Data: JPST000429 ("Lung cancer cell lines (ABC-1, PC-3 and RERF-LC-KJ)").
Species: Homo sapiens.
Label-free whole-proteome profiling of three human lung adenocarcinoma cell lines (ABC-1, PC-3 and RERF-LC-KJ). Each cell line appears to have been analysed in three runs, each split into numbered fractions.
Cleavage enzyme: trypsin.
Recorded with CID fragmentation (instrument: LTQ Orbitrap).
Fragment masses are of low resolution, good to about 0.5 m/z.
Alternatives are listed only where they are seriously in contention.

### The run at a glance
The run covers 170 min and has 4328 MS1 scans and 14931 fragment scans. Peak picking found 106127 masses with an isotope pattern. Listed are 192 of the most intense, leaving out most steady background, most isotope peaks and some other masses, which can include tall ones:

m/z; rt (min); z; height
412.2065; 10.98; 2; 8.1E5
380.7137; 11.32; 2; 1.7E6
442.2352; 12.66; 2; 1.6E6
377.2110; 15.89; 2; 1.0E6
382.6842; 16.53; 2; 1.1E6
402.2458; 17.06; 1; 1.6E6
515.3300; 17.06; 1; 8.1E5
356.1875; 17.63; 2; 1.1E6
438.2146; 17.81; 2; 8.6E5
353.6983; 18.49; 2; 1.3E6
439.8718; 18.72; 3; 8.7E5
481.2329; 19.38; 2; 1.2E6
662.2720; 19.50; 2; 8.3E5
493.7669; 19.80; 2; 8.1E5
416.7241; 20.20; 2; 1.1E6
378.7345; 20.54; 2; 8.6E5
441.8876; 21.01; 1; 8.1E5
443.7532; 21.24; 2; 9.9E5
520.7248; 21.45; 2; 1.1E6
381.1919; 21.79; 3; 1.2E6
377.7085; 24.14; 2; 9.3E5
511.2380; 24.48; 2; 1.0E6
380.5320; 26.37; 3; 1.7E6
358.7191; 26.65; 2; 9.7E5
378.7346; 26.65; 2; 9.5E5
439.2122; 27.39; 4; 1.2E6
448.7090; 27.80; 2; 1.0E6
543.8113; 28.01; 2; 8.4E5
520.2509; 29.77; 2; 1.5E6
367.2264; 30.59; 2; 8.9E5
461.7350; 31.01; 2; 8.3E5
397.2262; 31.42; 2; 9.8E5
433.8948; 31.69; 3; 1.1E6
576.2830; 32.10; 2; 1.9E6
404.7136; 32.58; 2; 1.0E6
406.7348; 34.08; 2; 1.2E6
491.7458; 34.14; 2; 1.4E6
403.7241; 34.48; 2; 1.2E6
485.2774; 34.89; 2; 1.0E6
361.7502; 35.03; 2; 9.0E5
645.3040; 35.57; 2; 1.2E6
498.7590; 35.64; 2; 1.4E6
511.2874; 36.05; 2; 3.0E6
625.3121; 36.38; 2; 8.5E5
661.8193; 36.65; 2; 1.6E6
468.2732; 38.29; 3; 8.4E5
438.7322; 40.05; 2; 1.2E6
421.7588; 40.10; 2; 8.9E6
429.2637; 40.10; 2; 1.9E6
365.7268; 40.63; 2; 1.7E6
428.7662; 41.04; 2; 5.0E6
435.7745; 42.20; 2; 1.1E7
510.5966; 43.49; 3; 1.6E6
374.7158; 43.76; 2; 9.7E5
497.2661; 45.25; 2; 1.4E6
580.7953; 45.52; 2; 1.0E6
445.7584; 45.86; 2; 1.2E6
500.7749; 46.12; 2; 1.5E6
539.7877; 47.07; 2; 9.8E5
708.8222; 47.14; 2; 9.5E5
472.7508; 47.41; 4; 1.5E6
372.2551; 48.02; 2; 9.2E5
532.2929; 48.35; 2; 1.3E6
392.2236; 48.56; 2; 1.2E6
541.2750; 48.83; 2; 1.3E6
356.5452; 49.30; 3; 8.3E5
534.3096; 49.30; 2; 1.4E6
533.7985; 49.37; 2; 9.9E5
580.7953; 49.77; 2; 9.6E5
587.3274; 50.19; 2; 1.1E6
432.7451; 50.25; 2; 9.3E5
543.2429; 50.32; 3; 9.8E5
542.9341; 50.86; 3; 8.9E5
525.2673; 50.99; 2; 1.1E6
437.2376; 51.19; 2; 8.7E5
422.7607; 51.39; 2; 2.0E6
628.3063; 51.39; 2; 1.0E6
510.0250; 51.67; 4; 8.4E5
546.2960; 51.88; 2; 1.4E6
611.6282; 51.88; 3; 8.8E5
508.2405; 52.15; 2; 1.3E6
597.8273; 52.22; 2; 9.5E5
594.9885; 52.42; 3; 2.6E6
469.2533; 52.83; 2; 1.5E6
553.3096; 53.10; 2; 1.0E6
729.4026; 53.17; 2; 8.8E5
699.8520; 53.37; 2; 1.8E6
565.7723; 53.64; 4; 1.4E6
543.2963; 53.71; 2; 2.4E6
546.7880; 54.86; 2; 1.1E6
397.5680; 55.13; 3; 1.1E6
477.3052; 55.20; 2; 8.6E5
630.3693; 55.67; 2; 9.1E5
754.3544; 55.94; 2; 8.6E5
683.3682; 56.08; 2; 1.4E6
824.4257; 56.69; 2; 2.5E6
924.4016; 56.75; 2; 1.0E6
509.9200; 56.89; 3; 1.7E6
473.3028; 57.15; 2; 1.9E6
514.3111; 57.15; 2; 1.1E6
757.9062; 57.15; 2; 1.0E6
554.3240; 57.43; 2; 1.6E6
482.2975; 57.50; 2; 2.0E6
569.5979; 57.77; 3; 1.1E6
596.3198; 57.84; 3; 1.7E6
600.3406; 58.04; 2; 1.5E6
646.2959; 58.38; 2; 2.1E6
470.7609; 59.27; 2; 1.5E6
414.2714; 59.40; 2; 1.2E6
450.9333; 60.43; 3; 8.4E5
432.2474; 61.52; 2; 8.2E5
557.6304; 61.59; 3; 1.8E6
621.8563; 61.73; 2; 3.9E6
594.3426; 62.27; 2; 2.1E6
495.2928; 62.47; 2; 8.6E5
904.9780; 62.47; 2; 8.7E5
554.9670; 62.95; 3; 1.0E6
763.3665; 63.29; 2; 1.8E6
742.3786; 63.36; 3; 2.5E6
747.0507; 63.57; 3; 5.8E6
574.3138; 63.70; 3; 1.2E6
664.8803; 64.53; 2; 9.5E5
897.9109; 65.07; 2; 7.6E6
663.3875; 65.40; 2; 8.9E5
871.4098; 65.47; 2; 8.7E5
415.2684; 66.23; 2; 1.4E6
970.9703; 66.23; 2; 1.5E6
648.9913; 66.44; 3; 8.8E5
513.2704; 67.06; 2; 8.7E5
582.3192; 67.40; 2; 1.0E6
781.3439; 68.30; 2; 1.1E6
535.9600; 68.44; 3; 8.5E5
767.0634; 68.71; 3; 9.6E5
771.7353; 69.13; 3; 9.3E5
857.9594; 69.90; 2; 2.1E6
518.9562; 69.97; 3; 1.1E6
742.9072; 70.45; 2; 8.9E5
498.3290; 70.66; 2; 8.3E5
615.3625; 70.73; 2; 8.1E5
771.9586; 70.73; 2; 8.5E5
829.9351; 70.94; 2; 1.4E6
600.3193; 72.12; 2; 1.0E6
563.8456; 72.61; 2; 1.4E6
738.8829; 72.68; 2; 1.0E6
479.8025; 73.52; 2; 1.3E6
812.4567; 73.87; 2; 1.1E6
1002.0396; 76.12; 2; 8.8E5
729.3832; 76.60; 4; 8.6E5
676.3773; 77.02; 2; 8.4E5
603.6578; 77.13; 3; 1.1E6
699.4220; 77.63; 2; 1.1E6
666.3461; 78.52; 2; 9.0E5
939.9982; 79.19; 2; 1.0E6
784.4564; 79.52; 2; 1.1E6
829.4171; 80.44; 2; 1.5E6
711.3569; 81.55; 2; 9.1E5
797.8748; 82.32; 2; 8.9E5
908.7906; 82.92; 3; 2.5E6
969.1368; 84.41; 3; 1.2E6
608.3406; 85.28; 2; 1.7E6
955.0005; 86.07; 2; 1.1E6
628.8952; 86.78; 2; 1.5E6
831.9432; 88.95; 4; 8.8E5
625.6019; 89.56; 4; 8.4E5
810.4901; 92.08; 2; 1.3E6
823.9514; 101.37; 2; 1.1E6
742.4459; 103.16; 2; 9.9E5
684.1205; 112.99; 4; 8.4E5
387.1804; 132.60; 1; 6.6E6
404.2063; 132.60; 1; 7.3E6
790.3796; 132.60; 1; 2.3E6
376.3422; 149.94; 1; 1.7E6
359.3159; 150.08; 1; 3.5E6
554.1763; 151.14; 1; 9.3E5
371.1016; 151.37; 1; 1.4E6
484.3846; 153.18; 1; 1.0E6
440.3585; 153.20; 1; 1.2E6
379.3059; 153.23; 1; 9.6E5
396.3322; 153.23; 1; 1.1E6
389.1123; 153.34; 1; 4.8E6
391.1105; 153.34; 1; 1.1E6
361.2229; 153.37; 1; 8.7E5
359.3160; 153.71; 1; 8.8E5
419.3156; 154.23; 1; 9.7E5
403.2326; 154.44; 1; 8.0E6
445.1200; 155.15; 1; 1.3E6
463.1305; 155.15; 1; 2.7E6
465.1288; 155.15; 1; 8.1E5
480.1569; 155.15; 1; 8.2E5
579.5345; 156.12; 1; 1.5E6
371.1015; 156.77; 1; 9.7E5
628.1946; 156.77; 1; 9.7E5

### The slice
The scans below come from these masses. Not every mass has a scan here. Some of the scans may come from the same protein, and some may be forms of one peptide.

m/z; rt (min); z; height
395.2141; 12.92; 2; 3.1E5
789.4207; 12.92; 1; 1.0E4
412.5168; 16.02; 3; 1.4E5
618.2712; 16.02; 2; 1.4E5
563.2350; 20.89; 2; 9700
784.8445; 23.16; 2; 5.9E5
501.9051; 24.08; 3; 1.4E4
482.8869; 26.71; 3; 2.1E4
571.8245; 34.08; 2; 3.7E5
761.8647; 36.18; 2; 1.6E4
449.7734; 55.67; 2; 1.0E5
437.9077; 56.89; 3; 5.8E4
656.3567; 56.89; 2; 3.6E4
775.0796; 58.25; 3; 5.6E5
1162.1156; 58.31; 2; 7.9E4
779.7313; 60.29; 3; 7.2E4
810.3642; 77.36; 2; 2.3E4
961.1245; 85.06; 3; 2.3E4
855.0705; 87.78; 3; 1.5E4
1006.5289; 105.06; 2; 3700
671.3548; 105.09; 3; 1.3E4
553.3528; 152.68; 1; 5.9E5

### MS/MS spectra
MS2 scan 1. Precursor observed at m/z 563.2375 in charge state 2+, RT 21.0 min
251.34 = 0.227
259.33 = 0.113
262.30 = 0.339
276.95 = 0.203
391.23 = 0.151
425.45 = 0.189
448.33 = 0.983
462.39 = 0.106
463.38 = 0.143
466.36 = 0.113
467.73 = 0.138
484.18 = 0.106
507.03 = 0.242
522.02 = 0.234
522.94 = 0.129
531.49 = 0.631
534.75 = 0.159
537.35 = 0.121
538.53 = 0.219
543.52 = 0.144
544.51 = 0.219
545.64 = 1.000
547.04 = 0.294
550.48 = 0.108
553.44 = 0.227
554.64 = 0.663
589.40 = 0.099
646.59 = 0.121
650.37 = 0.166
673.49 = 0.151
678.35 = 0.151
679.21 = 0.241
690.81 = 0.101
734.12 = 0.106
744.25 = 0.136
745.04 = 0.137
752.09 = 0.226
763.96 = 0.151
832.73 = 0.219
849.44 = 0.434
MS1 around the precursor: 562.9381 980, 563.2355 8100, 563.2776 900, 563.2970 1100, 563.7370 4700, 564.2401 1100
Top candidate: M[+15.9949]ENC[+71.0371]LGESR - fairly high, 90%
Source protein: LIM domain and actin-binding protein 1 (LIMA1, Q9UHB6)
Interpreted peaks: 262.30 -> y2 | 391.23 -> b3 or y3 | 425.45 -> y7^2 | 448.33 -> y4 | 554.64 -> parent-H2O^2 | 650.37 -> a5 | 678.35 -> b5 | 849.44 -> y7

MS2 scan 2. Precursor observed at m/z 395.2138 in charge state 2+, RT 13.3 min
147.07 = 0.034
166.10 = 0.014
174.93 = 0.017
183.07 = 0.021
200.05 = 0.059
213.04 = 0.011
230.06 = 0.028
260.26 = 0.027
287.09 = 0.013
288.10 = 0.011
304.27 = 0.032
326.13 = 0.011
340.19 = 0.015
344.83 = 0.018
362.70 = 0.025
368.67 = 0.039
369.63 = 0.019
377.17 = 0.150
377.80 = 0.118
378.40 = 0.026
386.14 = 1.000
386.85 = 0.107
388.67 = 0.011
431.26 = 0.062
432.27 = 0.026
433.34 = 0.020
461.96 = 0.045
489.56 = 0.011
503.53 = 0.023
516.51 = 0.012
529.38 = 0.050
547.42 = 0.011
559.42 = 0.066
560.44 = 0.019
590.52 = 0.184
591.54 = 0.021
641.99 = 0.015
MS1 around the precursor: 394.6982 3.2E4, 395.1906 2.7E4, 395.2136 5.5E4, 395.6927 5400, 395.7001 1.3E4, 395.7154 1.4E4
Top candidate: AQSAGTVR - high, 98%
Source protein: Calpastatin (CAST, P20810)
Interpreted peaks: 183.07 -> b2-NH3 | 200.05 -> b2 | 386.14 -> parent-H2O^2 | 503.53 -> y5 | 590.52 -> y6 | 591.54 -> y6 M+1

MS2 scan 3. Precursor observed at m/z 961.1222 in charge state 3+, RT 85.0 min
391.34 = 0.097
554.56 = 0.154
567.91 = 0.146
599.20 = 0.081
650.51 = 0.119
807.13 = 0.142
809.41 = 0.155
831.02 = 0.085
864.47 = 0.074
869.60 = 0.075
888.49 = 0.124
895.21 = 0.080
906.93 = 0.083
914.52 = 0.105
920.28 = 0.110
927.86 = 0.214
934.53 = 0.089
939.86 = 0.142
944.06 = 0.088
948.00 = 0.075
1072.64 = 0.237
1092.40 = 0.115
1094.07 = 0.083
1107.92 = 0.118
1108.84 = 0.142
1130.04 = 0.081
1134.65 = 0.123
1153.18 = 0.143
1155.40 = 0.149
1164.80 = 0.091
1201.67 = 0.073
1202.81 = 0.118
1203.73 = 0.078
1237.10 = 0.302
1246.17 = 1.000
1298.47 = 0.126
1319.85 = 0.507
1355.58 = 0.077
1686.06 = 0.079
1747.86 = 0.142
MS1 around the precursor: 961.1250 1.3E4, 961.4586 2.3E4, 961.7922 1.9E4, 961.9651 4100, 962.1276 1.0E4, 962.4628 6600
Top candidate: HLGADGVYLDDLTDM[Oxidation]DPEVAALYFPK - fairly high, 90%
Source protein: Phosphatidate phosphatase LPIN1 (LPIN1, Q14693)
Interpreted peaks: 391.34 -> y3 | 554.56 -> y4 | 567.91 -> y10^2 | 650.51 -> b7 | 807.13 -> y14^2 | 809.41 -> y7 | 1072.64 -> b20^2 | 1107.92 -> b21^2 or y19-H2O^2 | 1134.65 -> y10 | 1164.80 -> b22^2 | 1237.10 -> b23-H2O^2 | 1246.17 -> b23^2 | 1319.85 -> b24^2 | 1747.86 -> b16

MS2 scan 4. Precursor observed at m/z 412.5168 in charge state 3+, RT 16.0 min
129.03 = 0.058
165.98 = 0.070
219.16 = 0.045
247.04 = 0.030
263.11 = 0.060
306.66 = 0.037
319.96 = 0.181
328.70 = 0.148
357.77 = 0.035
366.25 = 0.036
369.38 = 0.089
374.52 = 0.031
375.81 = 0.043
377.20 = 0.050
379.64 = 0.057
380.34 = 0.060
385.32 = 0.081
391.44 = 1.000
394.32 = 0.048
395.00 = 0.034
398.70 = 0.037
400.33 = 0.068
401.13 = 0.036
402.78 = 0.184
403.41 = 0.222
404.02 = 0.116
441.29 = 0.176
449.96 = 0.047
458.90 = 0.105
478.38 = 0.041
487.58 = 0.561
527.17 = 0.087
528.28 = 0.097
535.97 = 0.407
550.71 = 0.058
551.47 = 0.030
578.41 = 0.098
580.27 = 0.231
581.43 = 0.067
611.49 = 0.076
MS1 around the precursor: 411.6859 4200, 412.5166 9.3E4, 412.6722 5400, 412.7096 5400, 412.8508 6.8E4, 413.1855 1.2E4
Top candidate: THSDSKPYGPM[Oxidation] - high, 99%
Source protein: Neutral alpha-glucosidase AB (GANAB, Q14697)
Interpreted peaks: 165.98 -> y1 | 263.11 -> y2 | 319.96 -> y3 or b6-H2O^2 | 328.70 -> b6^2 | 377.20 -> b7^2 | 441.29 -> b4 | 458.90 -> b8^2 | 487.58 -> b9^2 | 528.28 -> b5 | 535.97 -> b10^2 | 580.27 -> y5 | 581.43 -> y5 M+1

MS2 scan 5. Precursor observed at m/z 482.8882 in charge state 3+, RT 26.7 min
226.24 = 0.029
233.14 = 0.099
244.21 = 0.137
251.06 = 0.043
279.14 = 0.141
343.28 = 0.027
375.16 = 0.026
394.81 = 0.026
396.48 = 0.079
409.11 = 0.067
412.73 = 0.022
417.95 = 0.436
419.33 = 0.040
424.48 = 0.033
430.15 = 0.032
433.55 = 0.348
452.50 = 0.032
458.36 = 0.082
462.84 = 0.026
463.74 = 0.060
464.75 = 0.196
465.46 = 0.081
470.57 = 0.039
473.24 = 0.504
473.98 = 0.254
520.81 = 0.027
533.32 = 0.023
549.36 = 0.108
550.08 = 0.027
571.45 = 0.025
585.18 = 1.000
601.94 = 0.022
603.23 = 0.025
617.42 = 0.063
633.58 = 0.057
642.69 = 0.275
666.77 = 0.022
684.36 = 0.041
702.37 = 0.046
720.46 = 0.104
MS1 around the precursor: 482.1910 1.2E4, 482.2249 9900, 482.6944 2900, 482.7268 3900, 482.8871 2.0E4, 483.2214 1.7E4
Top candidate: no reliable match

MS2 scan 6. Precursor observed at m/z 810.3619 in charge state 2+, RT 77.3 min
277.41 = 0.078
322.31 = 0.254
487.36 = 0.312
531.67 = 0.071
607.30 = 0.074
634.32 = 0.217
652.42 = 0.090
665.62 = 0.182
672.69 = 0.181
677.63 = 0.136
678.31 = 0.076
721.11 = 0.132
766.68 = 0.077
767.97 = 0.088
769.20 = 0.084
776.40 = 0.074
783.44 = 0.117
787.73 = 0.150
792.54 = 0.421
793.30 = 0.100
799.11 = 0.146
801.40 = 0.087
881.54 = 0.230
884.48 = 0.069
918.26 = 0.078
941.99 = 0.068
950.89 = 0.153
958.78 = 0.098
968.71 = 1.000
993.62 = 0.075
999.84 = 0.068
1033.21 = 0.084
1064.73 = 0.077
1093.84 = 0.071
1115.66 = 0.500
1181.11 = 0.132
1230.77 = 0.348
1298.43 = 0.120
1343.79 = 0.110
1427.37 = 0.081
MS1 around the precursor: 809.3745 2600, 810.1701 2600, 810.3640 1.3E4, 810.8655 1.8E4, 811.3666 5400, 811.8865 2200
Top candidate: EFIDFSDTDEVFR - high, 99%
Source protein: Exportin-4 (XPO4, Q9C0E2)
Interpreted peaks: 277.41 -> b2 | 322.31 -> y2 | 487.36 -> b4-H2O | 634.32 -> b5-H2O | 652.42 -> b5 | 665.62 -> y5 | 672.69 -> y11^2 | 766.68 -> y6 | 801.40 -> parent-H2O^2 | 881.54 -> y7 | 968.71 -> y8 | 1115.66 -> y9 | 1230.77 -> y10 | 1343.79 -> y11

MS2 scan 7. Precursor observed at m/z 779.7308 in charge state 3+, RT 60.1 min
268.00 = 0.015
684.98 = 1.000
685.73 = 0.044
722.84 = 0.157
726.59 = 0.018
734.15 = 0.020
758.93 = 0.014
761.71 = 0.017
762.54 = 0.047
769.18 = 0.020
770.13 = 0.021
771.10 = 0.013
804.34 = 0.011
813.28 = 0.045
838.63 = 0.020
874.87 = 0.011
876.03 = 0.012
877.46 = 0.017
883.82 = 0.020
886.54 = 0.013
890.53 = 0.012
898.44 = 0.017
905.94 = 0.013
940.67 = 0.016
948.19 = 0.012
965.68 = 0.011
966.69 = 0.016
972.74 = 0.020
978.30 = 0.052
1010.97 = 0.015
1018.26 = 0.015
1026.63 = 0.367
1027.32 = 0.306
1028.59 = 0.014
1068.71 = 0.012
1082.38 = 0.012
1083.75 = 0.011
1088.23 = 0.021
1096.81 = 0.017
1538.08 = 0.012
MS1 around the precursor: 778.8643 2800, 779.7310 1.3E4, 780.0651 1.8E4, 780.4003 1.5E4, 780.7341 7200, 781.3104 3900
Top candidate: C[+71.0371]VPGEAGDSGKPGAAFHQVGLLR - low, 50%
Source protein: tRNA-specific adenosine deaminase 1 (ADAT1, Q9BUB4), if the peptide is right
Interpreted peaks: 684.98 -> b15^2 | 769.18 -> y15^2

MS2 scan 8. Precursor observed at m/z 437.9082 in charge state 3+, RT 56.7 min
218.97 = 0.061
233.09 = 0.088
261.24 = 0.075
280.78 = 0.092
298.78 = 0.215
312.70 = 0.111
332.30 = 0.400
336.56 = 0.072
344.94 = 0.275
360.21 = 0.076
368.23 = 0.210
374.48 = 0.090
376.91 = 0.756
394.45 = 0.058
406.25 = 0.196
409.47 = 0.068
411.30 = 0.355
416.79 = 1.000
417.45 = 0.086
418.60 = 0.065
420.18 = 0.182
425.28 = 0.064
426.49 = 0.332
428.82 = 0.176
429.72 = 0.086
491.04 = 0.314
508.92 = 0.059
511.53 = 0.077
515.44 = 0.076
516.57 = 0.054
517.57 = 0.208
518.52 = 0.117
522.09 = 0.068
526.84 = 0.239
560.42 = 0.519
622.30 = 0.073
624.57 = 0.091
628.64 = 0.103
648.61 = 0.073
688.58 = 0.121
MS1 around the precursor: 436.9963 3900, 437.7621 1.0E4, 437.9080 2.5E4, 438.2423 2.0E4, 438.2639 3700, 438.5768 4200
Top candidate: M[Oxidation]LHLLQDLANK - fairly high, 90%
Source protein: Isoleucine--tRNA ligase, mitochondrial (IARS2, Q9NSE4)
Interpreted peaks: 280.78 -> y5^2 | 312.70 -> b5^2 | 332.30 -> y3 | 344.94 -> y6^2 | 376.91 -> b6^2 | 491.04 -> b8^2 | 511.53 -> b4 | 517.57 -> b9-H2O^2 or y9-H2O^2 | 560.42 -> y5 | 624.57 -> b5 | 688.58 -> y6

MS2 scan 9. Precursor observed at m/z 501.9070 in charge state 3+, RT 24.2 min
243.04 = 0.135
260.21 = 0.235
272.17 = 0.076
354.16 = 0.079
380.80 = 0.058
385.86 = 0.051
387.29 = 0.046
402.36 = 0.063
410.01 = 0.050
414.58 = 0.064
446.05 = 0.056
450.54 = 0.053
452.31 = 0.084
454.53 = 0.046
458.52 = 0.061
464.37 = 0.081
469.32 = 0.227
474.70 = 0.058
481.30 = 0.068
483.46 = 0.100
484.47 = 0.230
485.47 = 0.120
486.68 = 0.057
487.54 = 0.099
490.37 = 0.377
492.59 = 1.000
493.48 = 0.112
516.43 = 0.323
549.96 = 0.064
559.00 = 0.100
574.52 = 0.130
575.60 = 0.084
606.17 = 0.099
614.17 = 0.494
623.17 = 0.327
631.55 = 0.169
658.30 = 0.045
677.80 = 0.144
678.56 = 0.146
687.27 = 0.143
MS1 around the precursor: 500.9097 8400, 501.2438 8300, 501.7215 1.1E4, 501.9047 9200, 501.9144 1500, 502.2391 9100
Top candidate: MQQENMKPQEQL - low, 40%
Source protein: rRNA 2'-O-methyltransferase fibrillarin (FBL, P22087), if the peptide is right
Interpreted peaks: 260.21 -> y2 or b2 | 446.05 -> b7^2 | 559.00 -> y9^2 | 623.17 -> y10^2 or b10^2 | 687.27 -> y11^2 or b11^2

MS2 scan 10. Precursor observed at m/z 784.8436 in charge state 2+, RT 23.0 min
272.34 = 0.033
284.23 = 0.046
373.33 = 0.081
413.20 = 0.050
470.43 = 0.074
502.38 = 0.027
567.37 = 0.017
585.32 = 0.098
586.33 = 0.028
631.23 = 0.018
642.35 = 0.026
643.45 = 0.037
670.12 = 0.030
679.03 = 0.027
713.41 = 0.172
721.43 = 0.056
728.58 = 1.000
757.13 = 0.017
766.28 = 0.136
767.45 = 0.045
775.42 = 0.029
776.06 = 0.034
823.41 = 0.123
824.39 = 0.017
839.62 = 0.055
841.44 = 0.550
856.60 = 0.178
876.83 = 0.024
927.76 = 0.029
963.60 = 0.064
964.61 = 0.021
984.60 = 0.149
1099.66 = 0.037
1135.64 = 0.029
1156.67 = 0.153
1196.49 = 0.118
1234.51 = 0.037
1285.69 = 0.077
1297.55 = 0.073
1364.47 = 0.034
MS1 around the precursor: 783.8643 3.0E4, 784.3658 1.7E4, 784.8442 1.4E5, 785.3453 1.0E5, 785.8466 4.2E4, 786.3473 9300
Top candidate: DPAEGDGAQPEETPR - high, 99%
Source protein: Neutral alpha-glucosidase AB (GANAB, Q14697)
Interpreted peaks: 272.34 -> y2 | 284.23 -> b3 | 373.33 -> y3 | 413.20 -> b4 | 470.43 -> b5 | 502.38 -> y4 | 567.37 -> b6-H2O | 585.32 -> b6 | 586.33 -> b6 M+1 | 642.35 -> b7 | 643.45 -> y12^2 | 679.03 -> y13^2 | 713.41 -> b8 | 728.58 -> y6 | 776.06 -> parent-H2O^2 | 823.41 -> b9-H2O | 839.62 -> y7-NH3 | 841.44 -> b9 | 856.60 -> y7 | 984.60 -> y9 | 1099.66 -> y10 | 1156.67 -> y11 | 1196.49 -> b12 | 1285.69 -> y12 | 1297.55 -> b13

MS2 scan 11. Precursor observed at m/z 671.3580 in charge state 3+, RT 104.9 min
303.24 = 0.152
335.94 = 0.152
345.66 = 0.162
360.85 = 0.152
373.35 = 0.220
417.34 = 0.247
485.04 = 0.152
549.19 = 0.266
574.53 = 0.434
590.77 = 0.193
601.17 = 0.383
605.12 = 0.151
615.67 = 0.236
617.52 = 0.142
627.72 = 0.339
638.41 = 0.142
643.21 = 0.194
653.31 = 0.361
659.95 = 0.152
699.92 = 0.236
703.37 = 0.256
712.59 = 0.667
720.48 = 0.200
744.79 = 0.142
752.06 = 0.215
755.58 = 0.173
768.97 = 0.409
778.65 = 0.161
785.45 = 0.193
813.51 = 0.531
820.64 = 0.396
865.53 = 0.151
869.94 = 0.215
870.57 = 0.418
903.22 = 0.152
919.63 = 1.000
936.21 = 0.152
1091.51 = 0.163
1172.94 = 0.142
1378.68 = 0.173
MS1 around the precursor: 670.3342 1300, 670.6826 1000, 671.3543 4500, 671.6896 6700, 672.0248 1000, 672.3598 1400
Top candidate: VDYVLFQAATAIM[Oxidation]EAVVR - fairly high, 90%
Source protein: Exportin-4 (XPO4, Q9C0E2)
Interpreted peaks: 360.85 -> y6^2 | 373.35 -> y3 | 417.34 -> y7^2 | 574.53 -> y11^2 | 590.77 -> b11^2 | 720.48 -> y6 | 820.64 -> b15^2 | 865.53 -> b7 | 869.94 -> b16^2 | 919.63 -> b17^2

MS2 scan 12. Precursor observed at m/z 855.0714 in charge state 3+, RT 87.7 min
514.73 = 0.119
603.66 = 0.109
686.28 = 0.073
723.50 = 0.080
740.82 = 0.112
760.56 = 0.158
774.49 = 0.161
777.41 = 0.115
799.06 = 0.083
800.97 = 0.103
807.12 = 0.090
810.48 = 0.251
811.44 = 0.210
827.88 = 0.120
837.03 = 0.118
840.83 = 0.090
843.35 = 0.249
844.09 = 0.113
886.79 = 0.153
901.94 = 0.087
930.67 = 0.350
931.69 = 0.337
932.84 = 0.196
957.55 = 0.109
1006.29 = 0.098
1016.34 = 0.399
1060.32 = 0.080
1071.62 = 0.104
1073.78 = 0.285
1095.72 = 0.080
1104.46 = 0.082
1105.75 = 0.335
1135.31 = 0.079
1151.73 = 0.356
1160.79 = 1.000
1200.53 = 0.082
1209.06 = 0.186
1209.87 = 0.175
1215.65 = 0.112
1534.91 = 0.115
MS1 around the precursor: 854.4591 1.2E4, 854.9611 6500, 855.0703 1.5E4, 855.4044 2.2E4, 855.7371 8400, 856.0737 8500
Top candidate: DKPSVFSGLLGFEDNFSSM[Oxidation]NLDK - fairly high, 90%
Source protein: Inositol polyphosphate 5-phosphatase OCRL (OCRL, Q01968)
Interpreted peaks: 760.56 -> y13^2 | 810.48 -> y7 | 901.94 -> y16^2 | 957.55 -> y8 | 1060.32 -> y19-NH3^2 | 1071.62 -> y9 | 1151.73 -> b21^2 | 1160.79 -> y21^2 | 1200.53 -> b22-NH3^2 or b22-H2O^2 | 1209.06 -> b22^2 | 1215.65 -> y22-H2O^2

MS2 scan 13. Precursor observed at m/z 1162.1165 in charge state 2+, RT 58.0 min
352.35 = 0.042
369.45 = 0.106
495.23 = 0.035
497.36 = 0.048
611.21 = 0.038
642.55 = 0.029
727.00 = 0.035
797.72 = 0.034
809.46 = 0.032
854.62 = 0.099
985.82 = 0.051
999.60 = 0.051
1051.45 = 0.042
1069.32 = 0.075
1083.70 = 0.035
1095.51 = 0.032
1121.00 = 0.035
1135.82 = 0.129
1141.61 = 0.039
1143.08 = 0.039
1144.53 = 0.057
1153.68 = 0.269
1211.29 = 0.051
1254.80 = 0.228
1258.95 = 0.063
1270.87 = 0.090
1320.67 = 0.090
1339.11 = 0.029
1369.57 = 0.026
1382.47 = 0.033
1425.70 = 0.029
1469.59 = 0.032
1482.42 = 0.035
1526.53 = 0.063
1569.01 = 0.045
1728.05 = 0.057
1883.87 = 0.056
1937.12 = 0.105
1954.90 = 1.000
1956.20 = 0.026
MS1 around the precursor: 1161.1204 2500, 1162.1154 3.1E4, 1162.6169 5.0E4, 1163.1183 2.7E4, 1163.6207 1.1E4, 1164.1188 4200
Top candidate: LAAAISEVVSQTPASTTQAGAPPR - fairly high, 90%
Source protein: Calpastatin (CAST, P20810)
Interpreted peaks: 352.35 -> y3-NH3 | 369.45 -> y3 | 497.36 -> y5 | 797.72 -> y8 | 854.62 -> b9 | 985.82 -> y10 | 1051.45 -> b11-H2O | 1135.82 -> y12-H2O | 1254.80 -> y13 | 1320.67 -> b14-H2O | 1425.70 -> b15 | 1569.01 -> y16 | 1728.05 -> a18 | 1937.12 -> b21-H2O | 1954.90 -> b21

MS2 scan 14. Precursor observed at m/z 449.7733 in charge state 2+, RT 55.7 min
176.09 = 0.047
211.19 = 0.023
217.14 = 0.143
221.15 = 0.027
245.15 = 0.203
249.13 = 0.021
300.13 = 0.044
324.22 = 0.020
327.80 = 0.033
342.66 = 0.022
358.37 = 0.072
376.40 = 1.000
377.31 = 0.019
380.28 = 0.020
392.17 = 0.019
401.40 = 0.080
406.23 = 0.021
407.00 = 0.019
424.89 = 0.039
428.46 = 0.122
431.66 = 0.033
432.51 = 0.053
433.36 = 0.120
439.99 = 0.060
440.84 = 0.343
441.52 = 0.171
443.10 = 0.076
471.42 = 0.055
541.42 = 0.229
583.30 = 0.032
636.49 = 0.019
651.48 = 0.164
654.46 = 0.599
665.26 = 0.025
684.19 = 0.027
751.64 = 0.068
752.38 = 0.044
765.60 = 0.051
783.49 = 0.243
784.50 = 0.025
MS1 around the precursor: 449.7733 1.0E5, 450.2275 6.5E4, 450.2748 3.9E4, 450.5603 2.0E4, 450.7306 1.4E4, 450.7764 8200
Top candidate: FPLLKPSP - high, 99%
Source protein: Isoleucine--tRNA ligase, mitochondrial (IARS2, Q9NSE4)
Interpreted peaks: 217.14 -> a2 | 245.15 -> b2 | 300.13 -> y3 | 327.80 -> y6^2 | 358.37 -> b3 | 376.40 -> y7^2 | 428.46 -> y4 | 440.84 -> parent-H2O^2 | 471.42 -> b4 | 541.42 -> y5 | 636.49 -> y6-H2O | 654.46 -> y6 | 751.64 -> y7 | 765.60 -> b7-H2O | 783.49 -> b7 | 784.50 -> b7 M+1

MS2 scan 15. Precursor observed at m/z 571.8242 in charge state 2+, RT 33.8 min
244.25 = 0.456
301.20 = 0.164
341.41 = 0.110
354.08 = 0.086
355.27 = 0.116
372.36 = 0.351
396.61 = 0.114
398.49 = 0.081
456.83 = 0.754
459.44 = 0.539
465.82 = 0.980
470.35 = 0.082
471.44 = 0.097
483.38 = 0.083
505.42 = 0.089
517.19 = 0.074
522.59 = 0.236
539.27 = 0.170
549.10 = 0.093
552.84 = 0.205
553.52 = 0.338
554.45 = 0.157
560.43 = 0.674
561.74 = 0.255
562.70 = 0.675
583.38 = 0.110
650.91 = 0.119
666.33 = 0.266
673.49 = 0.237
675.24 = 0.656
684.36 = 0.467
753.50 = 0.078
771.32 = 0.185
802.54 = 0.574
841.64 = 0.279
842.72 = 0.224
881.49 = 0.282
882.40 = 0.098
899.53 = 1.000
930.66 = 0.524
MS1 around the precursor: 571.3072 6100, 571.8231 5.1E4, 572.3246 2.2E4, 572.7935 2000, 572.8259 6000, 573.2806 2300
Top candidate: LSEEPKSKPK - high, 99%
Source protein: FERM domain-containing protein 7 (FRMD7, Q6ZUT3)
Interpreted peaks: 244.25 -> y2 | 355.27 -> y3-NH3 | 372.36 -> y3 | 459.44 -> y4 | 562.70 -> parent-H2O^2 | 666.33 -> b6-H2O | 684.36 -> y6 or b6 | 753.50 -> b7-H2O | 771.32 -> b7 | 881.49 -> b8-H2O | 882.40 -> b8-H2O M+1 | 899.53 -> b8

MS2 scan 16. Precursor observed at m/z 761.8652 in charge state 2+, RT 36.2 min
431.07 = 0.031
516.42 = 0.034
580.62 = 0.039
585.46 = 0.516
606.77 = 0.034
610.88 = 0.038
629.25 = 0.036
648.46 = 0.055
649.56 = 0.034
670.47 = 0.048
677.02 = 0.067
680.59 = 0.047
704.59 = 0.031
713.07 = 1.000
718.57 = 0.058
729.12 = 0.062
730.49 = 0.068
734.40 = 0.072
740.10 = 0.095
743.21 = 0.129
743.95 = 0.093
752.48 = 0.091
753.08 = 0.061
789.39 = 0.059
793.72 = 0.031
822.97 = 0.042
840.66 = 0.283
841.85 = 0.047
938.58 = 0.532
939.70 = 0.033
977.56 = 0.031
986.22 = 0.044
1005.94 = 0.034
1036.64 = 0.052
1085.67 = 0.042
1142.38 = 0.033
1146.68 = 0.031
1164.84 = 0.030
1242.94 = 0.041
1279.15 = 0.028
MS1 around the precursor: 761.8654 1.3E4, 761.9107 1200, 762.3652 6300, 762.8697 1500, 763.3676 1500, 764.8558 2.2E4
Top candidate: GGGGSGGGEPPKSPPER - very low, 35%; alternatively QEVEENLNEVYR with an M+1 precursor - very low, 5%
Another sequence also explains some of the peaks.
Source protein: Leucine-rich repeat and fibronectin type-III domain-containing protein 2 (LRFN2, Q9ULH4), if the peptide is right
Interpreted peaks, assuming the first: 585.46 -> y5 | 713.07 -> b10 or y6 | 752.48 -> parent-H2O^2 | 938.58 -> b12 | 939.70 -> b12 M+1 | 1036.64 -> y9

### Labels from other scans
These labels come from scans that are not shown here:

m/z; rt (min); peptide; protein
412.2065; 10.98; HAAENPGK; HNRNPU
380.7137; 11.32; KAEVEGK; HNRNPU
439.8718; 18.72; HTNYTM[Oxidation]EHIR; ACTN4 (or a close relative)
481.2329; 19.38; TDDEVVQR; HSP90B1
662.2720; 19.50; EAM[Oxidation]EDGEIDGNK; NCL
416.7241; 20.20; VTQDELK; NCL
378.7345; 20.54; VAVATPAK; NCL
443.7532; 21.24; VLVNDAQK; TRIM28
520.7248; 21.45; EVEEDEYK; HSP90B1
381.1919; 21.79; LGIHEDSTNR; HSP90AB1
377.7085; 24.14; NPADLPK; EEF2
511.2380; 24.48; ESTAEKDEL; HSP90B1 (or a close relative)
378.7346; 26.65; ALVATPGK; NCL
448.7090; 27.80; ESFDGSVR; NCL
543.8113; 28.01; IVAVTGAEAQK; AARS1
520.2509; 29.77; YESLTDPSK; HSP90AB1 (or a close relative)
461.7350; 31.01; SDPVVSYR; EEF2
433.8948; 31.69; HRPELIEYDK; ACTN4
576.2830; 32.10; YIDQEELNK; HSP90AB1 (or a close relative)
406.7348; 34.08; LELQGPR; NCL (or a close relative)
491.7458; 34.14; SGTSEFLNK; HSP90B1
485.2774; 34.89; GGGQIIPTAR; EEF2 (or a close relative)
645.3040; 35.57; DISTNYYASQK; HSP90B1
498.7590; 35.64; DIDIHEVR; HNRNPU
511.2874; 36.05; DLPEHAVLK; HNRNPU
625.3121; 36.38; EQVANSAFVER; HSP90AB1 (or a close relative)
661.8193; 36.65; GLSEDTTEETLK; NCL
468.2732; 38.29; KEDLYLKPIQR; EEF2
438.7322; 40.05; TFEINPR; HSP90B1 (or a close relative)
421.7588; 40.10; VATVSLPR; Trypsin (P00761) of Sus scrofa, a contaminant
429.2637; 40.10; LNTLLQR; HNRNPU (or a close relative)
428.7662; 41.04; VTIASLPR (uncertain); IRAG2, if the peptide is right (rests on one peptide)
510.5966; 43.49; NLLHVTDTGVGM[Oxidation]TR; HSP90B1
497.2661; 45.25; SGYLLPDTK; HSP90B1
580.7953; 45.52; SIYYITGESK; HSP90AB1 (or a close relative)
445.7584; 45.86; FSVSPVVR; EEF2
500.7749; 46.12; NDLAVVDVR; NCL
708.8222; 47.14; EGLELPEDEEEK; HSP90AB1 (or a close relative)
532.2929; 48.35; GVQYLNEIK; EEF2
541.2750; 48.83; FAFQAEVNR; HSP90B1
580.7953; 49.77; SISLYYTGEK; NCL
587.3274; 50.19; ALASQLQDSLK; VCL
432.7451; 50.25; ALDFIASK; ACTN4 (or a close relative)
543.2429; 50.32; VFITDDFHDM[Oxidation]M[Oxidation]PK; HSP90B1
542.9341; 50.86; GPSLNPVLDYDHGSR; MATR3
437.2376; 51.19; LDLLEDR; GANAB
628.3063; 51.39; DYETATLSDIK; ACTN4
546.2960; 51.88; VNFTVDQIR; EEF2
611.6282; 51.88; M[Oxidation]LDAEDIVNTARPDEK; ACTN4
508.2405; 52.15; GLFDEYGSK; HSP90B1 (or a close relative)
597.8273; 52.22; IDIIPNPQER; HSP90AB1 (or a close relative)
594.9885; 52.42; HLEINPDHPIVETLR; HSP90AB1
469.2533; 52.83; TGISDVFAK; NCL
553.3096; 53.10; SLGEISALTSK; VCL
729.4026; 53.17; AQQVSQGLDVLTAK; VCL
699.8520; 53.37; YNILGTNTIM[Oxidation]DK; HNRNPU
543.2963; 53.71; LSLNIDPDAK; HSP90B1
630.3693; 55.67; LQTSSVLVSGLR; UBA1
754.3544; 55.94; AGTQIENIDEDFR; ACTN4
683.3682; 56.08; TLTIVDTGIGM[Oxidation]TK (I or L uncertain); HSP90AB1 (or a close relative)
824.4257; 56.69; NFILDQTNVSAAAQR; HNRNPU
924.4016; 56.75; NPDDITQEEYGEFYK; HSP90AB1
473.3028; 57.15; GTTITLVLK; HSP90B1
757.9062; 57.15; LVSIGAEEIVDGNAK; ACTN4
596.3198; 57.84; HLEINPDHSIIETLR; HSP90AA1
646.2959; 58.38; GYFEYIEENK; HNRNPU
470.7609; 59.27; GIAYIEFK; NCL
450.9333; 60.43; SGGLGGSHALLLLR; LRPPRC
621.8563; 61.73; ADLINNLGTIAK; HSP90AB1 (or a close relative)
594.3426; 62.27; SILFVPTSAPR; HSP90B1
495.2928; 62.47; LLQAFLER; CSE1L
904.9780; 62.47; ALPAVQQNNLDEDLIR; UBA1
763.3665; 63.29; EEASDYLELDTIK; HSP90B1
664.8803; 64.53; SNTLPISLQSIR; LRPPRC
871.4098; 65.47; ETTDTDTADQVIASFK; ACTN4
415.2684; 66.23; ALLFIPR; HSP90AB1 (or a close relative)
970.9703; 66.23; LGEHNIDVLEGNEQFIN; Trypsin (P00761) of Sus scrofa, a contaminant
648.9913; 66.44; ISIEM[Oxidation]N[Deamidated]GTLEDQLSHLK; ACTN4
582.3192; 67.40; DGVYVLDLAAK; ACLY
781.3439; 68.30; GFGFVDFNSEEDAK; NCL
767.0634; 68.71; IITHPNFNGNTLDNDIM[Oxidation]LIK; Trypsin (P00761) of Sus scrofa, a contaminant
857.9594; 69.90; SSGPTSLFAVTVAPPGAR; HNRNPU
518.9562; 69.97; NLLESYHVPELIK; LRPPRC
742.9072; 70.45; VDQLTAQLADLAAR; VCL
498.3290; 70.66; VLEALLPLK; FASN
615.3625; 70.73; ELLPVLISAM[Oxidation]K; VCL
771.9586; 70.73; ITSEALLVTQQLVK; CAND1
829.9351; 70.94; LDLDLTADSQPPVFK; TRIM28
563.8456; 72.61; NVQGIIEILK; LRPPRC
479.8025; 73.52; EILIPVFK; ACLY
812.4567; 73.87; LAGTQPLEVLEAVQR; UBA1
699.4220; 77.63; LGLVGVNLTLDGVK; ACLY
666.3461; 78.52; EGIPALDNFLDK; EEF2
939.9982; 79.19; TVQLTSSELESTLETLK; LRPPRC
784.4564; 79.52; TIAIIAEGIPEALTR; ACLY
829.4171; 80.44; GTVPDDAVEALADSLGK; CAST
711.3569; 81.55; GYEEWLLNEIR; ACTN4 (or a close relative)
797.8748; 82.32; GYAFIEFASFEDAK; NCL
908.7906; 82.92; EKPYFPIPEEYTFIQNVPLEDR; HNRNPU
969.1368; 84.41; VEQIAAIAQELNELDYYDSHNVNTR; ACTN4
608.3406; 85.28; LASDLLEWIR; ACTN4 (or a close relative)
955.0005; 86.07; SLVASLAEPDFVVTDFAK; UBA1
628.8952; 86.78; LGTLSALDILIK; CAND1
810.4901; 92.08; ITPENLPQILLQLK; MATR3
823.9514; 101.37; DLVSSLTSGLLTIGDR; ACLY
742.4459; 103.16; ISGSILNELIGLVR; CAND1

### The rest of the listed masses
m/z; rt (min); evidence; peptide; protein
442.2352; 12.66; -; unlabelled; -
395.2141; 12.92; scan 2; AQSAGTVR; CAST
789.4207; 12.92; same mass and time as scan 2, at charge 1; AQSAGTVR; CAST
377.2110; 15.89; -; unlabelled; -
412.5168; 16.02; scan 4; THSDSKPYGPM[Oxidation]; GANAB
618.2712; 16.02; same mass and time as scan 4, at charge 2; THSDSKPYGPM[Oxidation]; GANAB
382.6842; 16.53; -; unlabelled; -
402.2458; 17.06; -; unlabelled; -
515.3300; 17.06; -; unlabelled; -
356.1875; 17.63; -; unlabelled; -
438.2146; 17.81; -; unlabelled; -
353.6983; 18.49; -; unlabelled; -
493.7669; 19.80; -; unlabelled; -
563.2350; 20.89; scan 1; M[+15.9949]ENC[+71.0371]LGESR; LIMA1
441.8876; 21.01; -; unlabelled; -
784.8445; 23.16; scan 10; DPAEGDGAQPEETPR; GANAB
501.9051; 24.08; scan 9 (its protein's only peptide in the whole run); MQQENMKPQEQL (only a guess); FBL, if the peptide is right (rests on one peptide)
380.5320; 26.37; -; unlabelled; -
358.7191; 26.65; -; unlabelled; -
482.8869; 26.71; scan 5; unlabelled; -
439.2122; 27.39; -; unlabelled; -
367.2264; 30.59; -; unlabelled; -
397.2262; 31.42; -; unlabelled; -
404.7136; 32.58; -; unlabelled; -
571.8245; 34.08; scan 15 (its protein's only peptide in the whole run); LSEEPKSKPK; FRMD7 (rests on one peptide)
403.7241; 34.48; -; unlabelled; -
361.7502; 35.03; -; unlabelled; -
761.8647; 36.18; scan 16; GGGGSGGGEPPKSPPER (only a guess); LRFN2, if the peptide is right
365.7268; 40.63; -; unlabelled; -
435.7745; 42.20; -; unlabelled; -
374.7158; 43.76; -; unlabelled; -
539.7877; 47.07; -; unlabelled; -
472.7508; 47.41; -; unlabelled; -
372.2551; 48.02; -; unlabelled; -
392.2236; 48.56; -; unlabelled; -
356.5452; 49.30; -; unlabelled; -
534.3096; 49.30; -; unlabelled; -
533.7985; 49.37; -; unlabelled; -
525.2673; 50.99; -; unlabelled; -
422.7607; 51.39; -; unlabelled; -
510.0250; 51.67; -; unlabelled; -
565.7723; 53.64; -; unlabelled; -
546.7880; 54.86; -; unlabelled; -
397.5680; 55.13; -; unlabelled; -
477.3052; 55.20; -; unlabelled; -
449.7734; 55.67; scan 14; FPLLKPSP; IARS2
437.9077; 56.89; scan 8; M[Oxidation]LHLLQDLANK; IARS2
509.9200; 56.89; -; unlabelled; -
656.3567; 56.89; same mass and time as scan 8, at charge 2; M[Oxidation]LHLLQDLANK; IARS2
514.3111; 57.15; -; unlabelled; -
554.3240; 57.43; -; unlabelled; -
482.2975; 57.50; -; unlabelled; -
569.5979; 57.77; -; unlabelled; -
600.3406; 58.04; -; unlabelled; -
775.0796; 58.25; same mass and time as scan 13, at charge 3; LAAAISEVVSQTPASTTQAGAPPR; CAST
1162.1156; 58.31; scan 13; LAAAISEVVSQTPASTTQAGAPPR; CAST
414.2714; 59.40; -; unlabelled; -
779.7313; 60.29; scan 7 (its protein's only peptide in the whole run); C[+71.0371]VPGEAGDSGKPGAAFHQVGLLR (only a guess); ADAT1, if the peptide is right (rests on one peptide)
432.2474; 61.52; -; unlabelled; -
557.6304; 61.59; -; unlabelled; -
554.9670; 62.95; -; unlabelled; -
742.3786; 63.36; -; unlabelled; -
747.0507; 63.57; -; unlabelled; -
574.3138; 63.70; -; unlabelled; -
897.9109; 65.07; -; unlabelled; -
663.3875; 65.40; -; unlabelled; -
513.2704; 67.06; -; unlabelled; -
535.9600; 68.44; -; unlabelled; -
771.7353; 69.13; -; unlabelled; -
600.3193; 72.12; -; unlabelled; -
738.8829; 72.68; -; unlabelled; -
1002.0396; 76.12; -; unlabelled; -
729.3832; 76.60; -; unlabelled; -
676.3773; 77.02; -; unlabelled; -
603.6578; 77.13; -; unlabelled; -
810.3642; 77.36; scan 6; EFIDFSDTDEVFR; XPO4
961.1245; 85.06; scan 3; HLGADGVYLDDLTDM[Oxidation]DPEVAALYFPK; LPIN1
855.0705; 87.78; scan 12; DKPSVFSGLLGFEDNFSSM[Oxidation]NLDK; OCRL
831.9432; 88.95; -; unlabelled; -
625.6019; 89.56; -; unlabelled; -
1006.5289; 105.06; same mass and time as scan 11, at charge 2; VDYVLFQAATAIM[Oxidation]EAVVR; XPO4
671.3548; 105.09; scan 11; VDYVLFQAATAIM[Oxidation]EAVVR; XPO4
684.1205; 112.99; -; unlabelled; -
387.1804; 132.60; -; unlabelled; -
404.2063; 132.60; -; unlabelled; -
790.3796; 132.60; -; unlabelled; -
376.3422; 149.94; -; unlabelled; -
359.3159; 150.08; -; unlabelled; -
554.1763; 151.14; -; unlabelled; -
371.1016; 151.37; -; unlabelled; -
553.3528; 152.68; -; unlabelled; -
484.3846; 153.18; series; probably an ethoxylated polymer, one of a series with steps of C2H4O; -
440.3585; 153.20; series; probably an ethoxylated polymer, one of a series with steps of C2H4O; -
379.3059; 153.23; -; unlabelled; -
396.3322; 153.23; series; probably an ethoxylated polymer, one of a series with steps of C2H4O; -
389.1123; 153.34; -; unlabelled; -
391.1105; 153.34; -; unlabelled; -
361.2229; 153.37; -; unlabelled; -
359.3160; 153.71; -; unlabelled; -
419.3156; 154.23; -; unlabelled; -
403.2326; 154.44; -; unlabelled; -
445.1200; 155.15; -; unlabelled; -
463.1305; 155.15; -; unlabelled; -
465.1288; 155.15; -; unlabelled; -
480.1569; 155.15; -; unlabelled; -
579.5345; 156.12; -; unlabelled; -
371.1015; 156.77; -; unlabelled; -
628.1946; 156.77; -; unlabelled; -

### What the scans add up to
- Scans 2 and 13: 2 peptides of Calpastatin (CAST, P20810). These scans cover residues 262-269 and 535-558 of its 708 residues.
- Scans 4 and 10: 2 peptides of Neutral alpha-glucosidase AB (GANAB, Q14697). These scans cover residues 192-206 and 232-242 of its 944 residues.
- Scans 6 and 11: 2 peptides of Exportin-4 (XPO4, Q9C0E2). These scans cover residues 63-80 and 925-937 of its 1151 residues.
- Scans 8 and 14: 2 peptides of Isoleucine--tRNA ligase, mitochondrial (IARS2, Q9NSE4). These scans cover residues 273-280 and 759-769 of its 1012 residues.